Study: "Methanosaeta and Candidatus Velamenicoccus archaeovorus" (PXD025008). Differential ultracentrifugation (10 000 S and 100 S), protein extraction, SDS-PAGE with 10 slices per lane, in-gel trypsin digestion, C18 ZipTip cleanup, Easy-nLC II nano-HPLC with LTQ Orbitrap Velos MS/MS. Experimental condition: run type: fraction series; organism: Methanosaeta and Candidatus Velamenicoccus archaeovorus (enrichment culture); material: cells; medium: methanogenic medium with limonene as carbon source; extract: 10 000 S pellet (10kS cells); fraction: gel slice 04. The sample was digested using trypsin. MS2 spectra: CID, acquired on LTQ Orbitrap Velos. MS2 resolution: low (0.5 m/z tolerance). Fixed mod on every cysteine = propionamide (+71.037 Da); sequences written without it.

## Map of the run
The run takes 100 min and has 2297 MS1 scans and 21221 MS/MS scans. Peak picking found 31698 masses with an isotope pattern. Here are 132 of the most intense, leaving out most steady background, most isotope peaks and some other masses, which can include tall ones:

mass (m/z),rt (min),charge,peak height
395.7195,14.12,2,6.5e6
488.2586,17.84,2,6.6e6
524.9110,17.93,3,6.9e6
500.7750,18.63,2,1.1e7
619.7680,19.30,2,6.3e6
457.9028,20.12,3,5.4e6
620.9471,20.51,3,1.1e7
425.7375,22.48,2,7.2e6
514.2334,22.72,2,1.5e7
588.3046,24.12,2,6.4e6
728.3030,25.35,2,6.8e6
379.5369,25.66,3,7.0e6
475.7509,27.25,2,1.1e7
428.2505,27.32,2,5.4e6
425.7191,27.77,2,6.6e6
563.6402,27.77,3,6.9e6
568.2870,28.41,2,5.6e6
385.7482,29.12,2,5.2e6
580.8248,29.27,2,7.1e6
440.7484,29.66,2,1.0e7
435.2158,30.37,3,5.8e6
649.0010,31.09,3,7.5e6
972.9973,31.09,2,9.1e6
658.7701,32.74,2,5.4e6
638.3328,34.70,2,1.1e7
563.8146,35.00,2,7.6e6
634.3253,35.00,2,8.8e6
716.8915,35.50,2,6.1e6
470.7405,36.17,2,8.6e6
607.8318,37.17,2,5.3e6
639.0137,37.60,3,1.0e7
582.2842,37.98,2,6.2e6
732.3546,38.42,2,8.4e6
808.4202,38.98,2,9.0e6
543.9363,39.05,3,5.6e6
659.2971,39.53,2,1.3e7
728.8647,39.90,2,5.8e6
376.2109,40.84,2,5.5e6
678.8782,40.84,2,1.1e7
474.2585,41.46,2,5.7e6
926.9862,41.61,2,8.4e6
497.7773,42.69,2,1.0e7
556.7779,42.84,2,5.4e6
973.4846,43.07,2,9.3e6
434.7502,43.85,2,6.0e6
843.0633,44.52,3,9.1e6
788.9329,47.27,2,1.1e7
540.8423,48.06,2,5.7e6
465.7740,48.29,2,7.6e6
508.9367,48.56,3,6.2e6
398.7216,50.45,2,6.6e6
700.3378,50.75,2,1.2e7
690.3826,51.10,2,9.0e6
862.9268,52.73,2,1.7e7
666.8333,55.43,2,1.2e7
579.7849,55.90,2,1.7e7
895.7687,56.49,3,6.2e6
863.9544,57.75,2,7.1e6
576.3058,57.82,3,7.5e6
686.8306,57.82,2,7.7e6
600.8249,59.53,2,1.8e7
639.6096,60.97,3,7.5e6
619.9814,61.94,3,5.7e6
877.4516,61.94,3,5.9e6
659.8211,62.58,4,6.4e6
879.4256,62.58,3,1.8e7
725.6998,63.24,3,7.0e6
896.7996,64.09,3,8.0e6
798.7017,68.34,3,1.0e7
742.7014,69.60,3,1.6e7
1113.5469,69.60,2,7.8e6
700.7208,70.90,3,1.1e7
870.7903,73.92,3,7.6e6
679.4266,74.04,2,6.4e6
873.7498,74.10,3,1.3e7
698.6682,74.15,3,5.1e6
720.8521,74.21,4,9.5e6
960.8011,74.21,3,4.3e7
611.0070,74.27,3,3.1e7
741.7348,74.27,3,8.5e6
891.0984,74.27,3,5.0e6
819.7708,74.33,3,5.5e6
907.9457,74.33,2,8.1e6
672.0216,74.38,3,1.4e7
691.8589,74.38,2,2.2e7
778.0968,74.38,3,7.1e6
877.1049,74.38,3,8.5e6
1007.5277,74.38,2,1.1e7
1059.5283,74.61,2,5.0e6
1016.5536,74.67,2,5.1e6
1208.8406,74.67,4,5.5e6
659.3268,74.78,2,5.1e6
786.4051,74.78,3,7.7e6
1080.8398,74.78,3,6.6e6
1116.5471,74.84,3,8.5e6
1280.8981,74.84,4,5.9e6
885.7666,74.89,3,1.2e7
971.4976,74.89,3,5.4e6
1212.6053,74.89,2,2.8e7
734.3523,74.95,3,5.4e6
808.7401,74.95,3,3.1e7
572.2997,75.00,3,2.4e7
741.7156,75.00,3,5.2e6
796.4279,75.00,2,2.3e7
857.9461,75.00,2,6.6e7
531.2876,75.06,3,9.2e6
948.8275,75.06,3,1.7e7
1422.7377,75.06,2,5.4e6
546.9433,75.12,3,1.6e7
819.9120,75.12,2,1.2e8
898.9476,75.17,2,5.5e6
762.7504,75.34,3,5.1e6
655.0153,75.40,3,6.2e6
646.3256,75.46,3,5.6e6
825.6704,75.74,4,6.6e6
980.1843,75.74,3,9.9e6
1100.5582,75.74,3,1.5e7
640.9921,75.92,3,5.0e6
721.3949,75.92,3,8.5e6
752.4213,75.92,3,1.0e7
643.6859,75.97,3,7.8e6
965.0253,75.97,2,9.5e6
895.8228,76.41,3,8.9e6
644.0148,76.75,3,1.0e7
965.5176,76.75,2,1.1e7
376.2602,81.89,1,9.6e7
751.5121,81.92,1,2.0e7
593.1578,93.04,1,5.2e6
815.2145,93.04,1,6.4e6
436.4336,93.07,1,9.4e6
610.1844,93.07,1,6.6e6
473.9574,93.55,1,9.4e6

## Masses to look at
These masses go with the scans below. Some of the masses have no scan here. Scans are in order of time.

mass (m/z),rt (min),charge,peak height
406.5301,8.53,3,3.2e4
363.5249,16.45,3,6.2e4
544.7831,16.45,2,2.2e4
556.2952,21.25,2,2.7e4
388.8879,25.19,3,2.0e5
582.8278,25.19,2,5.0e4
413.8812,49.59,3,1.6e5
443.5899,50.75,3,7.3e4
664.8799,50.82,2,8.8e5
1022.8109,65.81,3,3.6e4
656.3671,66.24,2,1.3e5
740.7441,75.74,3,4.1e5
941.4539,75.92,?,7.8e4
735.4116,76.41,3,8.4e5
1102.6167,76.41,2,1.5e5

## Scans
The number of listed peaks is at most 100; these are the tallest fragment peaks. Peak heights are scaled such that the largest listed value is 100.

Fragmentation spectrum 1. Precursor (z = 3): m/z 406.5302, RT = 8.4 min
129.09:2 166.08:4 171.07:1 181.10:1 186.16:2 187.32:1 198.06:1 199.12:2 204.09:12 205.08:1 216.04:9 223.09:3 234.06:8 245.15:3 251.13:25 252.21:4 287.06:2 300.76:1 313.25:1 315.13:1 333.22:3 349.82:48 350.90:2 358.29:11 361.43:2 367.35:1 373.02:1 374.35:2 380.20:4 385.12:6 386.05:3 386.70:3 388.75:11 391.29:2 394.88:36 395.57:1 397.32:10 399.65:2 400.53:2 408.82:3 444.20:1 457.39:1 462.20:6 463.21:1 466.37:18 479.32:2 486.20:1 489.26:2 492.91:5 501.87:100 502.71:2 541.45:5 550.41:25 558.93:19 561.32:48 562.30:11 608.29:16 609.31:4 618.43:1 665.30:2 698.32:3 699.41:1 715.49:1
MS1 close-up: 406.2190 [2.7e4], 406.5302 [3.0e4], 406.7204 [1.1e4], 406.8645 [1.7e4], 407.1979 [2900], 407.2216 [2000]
Peak labels: 129.09 y1-H2O; 216.04 b2; 245.15 y4²⁺; 358.29 y6²⁺; 374.35 y3; 385.12 b4-NH3; 408.82 y7²⁺; 466.37 y8²⁺; 489.26 y4; 501.87 y9²⁺; 558.93 y10²⁺
Best candidate: TNADTPEDARK (99%)

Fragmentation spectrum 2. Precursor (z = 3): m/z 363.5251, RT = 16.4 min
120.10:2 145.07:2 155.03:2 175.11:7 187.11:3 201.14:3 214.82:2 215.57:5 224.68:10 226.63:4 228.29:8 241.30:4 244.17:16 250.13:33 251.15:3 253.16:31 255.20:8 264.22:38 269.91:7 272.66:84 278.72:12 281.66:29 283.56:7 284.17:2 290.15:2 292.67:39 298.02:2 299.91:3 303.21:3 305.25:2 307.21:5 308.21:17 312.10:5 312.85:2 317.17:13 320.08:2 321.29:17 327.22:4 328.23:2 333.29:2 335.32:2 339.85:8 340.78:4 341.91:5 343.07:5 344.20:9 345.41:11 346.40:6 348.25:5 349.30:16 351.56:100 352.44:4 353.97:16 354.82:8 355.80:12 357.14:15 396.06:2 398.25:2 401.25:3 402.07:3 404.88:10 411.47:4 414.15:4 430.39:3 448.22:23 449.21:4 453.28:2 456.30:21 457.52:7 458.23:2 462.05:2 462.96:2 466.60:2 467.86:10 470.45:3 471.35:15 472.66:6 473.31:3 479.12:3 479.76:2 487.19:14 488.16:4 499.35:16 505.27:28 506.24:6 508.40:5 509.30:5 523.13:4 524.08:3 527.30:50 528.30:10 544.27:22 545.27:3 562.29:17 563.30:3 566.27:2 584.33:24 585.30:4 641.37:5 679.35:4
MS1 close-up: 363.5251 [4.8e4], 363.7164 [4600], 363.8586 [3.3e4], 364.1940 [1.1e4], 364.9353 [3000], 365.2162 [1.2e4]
Peak labels: 175.11 y1; 224.68 y3²⁺; 253.16 y4²⁺ or b2-NH3; 255.20 b5-H2O²⁺; 264.22 b5²⁺; 272.66 y5-H2O²⁺; 281.66 y5²⁺; 292.67 b6²⁺; 308.21 y6-H2O²⁺; 317.17 y6²⁺; 321.29 b7²⁺; 327.22 b3; 344.20 y2-NH3; 355.80 b8-H2O²⁺; 448.22 y3; 449.21 y3+i; 456.30 b4; 505.27 y4; 506.24 y4+i; 527.30 b5; 528.30 b5+i; 544.27 y5-H2O; 562.29 y5; 563.30 y5+i; 584.33 b6; 585.30 b6+i; 641.37 b7
Best candidate: LRGEAGGSWR (99%)

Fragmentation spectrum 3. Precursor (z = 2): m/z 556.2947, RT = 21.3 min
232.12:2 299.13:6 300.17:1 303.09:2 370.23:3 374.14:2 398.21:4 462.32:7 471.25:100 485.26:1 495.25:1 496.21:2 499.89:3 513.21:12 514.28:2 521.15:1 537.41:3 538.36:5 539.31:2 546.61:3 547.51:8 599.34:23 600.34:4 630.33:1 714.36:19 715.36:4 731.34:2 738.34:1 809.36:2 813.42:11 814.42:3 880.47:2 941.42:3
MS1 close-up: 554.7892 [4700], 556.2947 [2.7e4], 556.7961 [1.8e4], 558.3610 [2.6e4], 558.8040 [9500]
Peak labels: 232.12 y2; 299.13 b3; 370.23 a4; 398.21 b4; 462.32 y9-H2O²⁺; 471.25 y9²⁺; 495.25 b5-H2O; 496.21 b5-NH3; 499.89 y10²⁺; 513.21 b5; 514.28 b5+i; 547.51 parent-H2O²⁺; 599.34 y6; 600.34 y6+i; 714.36 y7; 715.36 y7+i; 738.34 b7; 809.36 b8; 813.42 y8; 814.42 y8+i; 880.47 b9; 941.42 y9
Best candidate: LGQVDPQAAGR (99%)

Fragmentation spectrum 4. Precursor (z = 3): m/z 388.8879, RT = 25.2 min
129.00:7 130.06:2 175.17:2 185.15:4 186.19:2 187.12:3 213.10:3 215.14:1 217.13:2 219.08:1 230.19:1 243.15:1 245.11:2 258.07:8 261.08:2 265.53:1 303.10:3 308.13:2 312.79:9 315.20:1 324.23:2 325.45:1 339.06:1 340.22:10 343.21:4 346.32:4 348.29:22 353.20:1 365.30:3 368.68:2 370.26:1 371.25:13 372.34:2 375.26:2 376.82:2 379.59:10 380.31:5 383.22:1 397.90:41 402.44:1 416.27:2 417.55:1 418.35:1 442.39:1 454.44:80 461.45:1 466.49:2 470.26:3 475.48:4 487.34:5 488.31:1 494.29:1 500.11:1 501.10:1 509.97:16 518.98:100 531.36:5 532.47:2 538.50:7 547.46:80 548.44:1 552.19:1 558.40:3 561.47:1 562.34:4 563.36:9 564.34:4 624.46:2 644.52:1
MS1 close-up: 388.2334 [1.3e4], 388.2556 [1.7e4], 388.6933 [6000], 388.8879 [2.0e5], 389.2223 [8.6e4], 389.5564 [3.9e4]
Peak labels: 129.00 b2; 258.07 b3; 303.10 y2; 312.79 y5²⁺; 343.21 a4; 348.29 y6²⁺; 371.25 b4; 372.34 b4+i; 397.90 y7²⁺; 416.27 y3; 454.44 y8²⁺; 487.34 y4; 488.31 y4+i; 509.97 y9-H2O²⁺; 518.98 y9²⁺; 547.46 y10²⁺
Best candidate: AGEIVAHAIQR (99%)

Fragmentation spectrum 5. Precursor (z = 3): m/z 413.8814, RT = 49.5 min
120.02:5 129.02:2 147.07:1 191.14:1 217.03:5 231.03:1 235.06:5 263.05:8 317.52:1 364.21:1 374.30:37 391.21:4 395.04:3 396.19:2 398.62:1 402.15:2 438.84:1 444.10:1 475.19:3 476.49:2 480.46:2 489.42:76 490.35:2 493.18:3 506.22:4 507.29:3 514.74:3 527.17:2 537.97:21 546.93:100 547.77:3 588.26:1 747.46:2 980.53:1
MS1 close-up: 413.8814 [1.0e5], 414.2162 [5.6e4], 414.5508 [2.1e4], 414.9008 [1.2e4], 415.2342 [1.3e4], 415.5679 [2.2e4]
Peak labels: 147.07 y1; 235.06 a2; 263.05 b2; 374.30 y6²⁺; 391.21 y3; 475.19 b4-H2O; 489.42 y8²⁺; 493.18 b4; 506.22 y4; 537.97 y9-H2O²⁺; 546.93 y9²⁺; 747.46 y6
Best candidate: FDTELKDMLK (99%)

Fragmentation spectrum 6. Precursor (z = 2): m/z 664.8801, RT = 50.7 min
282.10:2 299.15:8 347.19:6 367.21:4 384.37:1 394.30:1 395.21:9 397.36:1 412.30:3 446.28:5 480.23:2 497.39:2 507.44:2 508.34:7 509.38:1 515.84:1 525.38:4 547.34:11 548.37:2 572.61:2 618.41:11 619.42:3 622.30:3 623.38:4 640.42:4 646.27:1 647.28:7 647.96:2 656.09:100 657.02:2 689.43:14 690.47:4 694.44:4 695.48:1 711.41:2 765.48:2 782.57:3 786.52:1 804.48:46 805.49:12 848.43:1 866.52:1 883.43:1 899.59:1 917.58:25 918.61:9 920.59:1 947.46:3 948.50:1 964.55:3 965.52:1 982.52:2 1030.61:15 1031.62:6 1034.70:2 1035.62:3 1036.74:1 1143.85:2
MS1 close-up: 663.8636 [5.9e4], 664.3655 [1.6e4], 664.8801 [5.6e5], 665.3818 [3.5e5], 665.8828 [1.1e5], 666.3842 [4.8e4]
Peak labels: 299.15 b3; 347.19 y3; 395.21 b4-NH3; 412.30 b4; 446.28 y4; 508.34 b5-NH3; 509.38 b5-NH3+i; 525.38 b5; 547.34 y5; 548.37 y5+i; 618.41 y6; 619.42 y6+i; 622.30 b6-H2O; 623.38 b6-NH3; 640.42 b6; 656.09 parent-H2O²⁺; 689.43 y7; 690.47 y7+i; 694.44 b7-NH3; 695.48 b7-NH3+i; 711.41 b7; 765.48 b8-NH3; 782.57 b8; 804.48 y8; 805.49 y8+i; 917.58 y9; 918.61 y9+i; 964.55 b10-H2O; 1030.61 y10; 1031.62 y10+i
Best candidate: QGLLLDAATVTAR (99%)

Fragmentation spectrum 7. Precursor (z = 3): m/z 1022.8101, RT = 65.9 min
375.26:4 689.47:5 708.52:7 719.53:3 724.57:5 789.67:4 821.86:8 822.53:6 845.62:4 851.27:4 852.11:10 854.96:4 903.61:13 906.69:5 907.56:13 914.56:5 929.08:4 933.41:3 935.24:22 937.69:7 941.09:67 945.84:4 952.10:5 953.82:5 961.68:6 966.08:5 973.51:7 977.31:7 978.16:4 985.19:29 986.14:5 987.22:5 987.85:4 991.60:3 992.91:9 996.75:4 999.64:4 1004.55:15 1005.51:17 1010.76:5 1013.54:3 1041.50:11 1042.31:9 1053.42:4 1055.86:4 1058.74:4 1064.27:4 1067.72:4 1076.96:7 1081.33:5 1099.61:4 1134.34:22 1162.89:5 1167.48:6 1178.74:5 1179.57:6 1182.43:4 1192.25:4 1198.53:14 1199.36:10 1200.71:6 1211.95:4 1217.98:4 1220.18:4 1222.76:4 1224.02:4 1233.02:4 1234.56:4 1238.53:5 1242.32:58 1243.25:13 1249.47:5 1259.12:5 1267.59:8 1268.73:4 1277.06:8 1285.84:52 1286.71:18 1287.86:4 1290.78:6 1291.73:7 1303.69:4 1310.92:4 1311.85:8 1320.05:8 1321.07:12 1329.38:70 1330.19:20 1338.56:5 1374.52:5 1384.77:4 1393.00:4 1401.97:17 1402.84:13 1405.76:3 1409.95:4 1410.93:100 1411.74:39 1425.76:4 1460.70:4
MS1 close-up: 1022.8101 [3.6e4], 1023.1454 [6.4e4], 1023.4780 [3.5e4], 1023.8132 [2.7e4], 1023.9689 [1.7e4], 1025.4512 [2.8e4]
Peak labels: 708.52 y13²⁺; 821.86 y15²⁺; 903.61 y16²⁺; 941.09 y25³⁺; 985.19 y17²⁺; 1041.50 y18²⁺; 1134.34 y20²⁺; 1198.53 y21²⁺; 1242.32 y22²⁺; 1285.84 y23²⁺; 1329.38 y24²⁺; 1401.97 y25-H2O²⁺ or y25-NH3²⁺; 1410.93 y25²⁺
Best candidate: FVYSSSENAIYYLNGHDGSLYYTGFAK (99%)

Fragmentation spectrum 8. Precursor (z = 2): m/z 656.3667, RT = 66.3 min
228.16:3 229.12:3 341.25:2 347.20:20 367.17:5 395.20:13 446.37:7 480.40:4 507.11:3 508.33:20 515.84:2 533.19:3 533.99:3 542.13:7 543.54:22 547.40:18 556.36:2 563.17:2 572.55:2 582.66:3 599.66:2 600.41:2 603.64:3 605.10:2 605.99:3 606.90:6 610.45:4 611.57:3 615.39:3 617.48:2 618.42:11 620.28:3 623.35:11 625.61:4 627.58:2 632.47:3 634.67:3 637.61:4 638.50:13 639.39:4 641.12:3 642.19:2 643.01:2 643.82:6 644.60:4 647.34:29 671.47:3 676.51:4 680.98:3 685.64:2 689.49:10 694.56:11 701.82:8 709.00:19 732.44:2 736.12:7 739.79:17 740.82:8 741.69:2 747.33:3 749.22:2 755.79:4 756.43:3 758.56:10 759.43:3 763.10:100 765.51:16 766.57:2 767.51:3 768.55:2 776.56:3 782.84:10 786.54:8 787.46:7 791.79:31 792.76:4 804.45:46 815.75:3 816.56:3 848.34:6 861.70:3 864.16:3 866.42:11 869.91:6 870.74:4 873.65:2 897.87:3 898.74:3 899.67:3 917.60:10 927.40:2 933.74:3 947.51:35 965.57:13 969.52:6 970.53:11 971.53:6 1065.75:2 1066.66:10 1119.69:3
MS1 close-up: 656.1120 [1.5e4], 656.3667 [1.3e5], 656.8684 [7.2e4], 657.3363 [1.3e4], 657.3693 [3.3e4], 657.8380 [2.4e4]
Compared with scan 6, the neutral mass is about 17.03 Da lighter. The peaks in common include scan 6's y3, y4, y5, y6, y7, y8 and y9. Moved by the same mass: scan 6's b4 to 395.20, b5 to 508.33, b6 to 623.35, b7 to 694.56, b8 to 765.51.
Peak labels: 228.16 y2-H2O; 347.20 y3; 395.20 b4; 446.37 y4; 480.40 a5; 508.33 b5; 547.40 y5; 600.41 y6-H2O; 618.42 y6; 623.35 b6; 647.34 parent-H2O²⁺; 671.47 y7-H2O; 676.51 b7-H2O; 689.49 y7; 694.56 b7; 765.51 b8; 766.57 b8+i; 786.54 y8-H2O; 804.45 y8; 866.42 b9; 917.60 y9; 947.51 b10-H2O; 965.57 b10; 1066.66 b11; 1119.69 b12-H2O
Best candidate: [Gln->pyro-Glu]-QGLLLDAATVTAR (99%)

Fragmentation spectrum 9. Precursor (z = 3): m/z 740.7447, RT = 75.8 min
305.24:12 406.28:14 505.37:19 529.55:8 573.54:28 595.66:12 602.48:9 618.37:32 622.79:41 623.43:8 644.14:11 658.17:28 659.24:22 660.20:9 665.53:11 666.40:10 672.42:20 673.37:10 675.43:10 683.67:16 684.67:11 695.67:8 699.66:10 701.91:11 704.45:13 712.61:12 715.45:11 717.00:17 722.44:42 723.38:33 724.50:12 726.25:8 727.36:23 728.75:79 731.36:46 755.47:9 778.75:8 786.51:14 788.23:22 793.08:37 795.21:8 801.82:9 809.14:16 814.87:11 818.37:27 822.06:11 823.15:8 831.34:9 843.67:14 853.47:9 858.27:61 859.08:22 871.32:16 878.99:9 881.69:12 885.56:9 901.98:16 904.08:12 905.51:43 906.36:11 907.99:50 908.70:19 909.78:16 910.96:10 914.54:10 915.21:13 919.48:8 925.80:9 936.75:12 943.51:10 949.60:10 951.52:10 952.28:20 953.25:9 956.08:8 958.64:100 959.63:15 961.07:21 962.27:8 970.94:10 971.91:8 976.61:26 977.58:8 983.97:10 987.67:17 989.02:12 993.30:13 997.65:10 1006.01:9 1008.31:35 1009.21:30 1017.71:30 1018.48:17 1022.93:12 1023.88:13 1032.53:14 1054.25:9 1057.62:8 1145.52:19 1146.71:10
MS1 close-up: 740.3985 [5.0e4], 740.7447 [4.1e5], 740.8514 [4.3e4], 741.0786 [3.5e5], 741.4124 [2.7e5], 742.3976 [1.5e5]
Peak labels: 305.24 y3; 406.28 y4; 505.37 y5; 618.37 y6; 622.79 b11²⁺; 701.91 b13²⁺; 717.00 y14²⁺; 731.36 y7; 788.23 b7; 793.08 b15-H2O²⁺; 801.82 b15²⁺; 818.37 y8; 858.27 b16²⁺; 905.51 y9; 906.36 y9+i; 907.99 b17²⁺; 958.64 b18²⁺; 976.61 y10; 977.58 y10+i; 997.65 y19²⁺; 1032.53 b9; 1054.25 y20²⁺; 1145.52 b10; 1146.71 b10+i
Best candidate: LIDM[Oxidation]GIEPFLVASSLIVTSAK (99%)

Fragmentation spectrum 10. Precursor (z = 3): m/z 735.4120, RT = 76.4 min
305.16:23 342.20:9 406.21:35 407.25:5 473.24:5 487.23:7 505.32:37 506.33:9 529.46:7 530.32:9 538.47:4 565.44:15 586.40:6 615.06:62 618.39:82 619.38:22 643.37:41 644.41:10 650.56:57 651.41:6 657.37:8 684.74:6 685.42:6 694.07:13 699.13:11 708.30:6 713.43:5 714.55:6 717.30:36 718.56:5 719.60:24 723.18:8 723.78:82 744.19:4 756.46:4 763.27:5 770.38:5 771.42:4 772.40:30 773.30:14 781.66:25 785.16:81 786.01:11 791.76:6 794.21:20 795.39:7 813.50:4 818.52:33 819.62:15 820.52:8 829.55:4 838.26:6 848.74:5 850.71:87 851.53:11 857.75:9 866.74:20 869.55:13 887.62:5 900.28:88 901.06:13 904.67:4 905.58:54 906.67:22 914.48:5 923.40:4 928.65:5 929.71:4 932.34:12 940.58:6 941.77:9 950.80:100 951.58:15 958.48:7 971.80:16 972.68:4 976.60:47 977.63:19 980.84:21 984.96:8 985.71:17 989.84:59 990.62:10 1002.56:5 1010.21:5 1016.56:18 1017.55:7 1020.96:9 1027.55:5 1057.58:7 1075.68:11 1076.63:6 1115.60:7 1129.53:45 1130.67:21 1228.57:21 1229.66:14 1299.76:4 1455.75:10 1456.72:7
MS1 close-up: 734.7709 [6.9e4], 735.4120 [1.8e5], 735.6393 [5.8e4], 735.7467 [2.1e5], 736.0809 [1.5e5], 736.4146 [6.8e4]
Against scan 9, this peptide measures about 16.00 Da lighter. Recurring here: that scan's y3, y4, y5, y6, y8, y9, y10 and y14²⁺. Moved by the same mass, divided by the ion's charge: scan 9's b7 to 772.40, b9 to 1016.56, b10 to 1129.53, b11²⁺ to 615.06, b13²⁺ to 694.07.
Peak labels: 305.16 y3; 342.20 b3; 406.21 y4; 407.25 y4+i; 473.24 b4; 487.23 y5-H2O; 505.32 y5; 506.33 y5+i; 530.32 b5; 538.47 y11²⁺; 565.44 b10²⁺; 615.06 b11²⁺; 618.39 y6; 619.38 y6+i; 643.37 b6; 644.41 b6+i; 650.56 b12²⁺; 694.07 b13²⁺; 713.43 y7-H2O; 717.30 y14²⁺; 772.40 b7; 773.30 b7+i; 781.66 y15²⁺; 785.16 b15-H2O²⁺; 794.21 b15²⁺; 818.52 y8; 819.62 y8+i; 850.71 b16²⁺; 866.74 y17²⁺; 869.55 b8; 887.62 y9-H2O; 900.28 b17²⁺; 905.58 y9; 906.67 y9+i; 932.34 y18²⁺; 941.77 b18-H2O²⁺; 950.80 b18²⁺; 976.60 y10; 977.63 y10+i; 989.84 y19²⁺; 1016.56 b9; 1017.55 b9+i; 1075.68 y11; 1076.63 y11+i; 1129.53 b10; 1130.67 b10+i; 1228.57 b11; 1229.66 b11+i; 1299.76 b12; 1455.75 b14-H2O; 1456.72 b14-H2O+i
Best candidate: LIDMGIEPFLVASSLIVTSAK (99%)

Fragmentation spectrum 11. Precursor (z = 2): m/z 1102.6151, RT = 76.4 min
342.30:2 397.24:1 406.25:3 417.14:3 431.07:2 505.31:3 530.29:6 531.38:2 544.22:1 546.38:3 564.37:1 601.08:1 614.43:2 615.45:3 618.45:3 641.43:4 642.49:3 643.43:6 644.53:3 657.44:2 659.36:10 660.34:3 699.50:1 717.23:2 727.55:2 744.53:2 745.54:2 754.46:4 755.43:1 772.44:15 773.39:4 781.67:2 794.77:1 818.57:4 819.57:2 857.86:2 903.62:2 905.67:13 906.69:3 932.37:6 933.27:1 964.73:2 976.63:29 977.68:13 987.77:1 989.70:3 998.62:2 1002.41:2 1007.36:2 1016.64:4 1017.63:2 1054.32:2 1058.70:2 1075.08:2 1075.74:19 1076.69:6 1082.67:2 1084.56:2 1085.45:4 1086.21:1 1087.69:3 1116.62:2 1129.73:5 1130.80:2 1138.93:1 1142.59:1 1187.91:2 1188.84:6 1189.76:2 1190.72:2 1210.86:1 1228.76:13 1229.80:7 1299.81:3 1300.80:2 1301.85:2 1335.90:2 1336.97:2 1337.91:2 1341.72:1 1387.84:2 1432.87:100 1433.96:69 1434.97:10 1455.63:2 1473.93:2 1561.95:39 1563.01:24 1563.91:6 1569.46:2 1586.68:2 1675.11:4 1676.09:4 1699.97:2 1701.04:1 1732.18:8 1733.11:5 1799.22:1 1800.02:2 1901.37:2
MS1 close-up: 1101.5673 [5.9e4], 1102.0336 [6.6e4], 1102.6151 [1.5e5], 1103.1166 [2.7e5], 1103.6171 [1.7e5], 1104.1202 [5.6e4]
Same neutral mass as scan 10, in a different charge state and at about the same time. Shared peaks include that scan's y5, y6, y8, y9, y10, y11, y14²⁺ and y19²⁺.
Peak labels: 406.25 y4; 505.31 y5; 530.29 b5; 531.38 b5+i; 615.45 a6; 618.45 y6; 643.43 b6; 644.53 b6+i; 659.36 y13-H2O²⁺; 717.23 y14²⁺; 744.53 a7; 754.46 b7-H2O; 755.43 b7-H2O+i; 772.44 b7; 773.39 b7+i; 818.57 y8; 819.57 y8+i; 905.67 y9; 906.69 y9+i; 976.63 y10; 977.68 y10+i; 989.70 y19²⁺; 998.62 b9-H2O; 1016.64 b9; 1017.63 b9+i; 1075.74 y11; 1076.69 y11+i; 1129.73 b10; 1130.80 b10+i; 1188.84 y12; 1189.76 y12+i; 1228.76 b11; 1229.80 b11+i; 1299.81 b12; 1300.80 b12+i; 1335.90 y13; 1336.97 y13+i; 1432.87 y14; 1433.96 y14+i; 1473.93 b14; 1561.95 y15; 1563.01 y15+i; 1675.11 y16; 1676.09 y16+i; 1699.97 b16; 1701.04 b16+i; 1732.18 y17; 1733.11 y17+i
Best candidate: LIDMGIEPFLVASSLIVTSAK (99%)

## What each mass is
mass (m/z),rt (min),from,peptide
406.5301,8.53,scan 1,TNADTPEDARK
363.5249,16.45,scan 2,LRGEAGGSWR
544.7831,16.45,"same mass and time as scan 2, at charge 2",LRGEAGGSWR
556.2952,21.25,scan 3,LGQVDPQAAGR
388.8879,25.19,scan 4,AGEIVAHAIQR
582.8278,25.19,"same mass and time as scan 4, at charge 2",AGEIVAHAIQR
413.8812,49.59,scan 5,FDTELKDMLK
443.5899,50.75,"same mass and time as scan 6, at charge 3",QGLLLDAATVTAR
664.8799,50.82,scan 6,QGLLLDAATVTAR
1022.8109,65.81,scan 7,FVYSSSENAIYYLNGHDGSLYYTGFAK
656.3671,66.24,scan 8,[Gln->pyro-Glu]-QGLLLDAATVTAR
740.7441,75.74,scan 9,LIDM[Oxidation]GIEPFLVASSLIVTSAK
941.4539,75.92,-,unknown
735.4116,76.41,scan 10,LIDMGIEPFLVASSLIVTSAK
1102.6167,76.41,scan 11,LIDMGIEPFLVASSLIVTSAK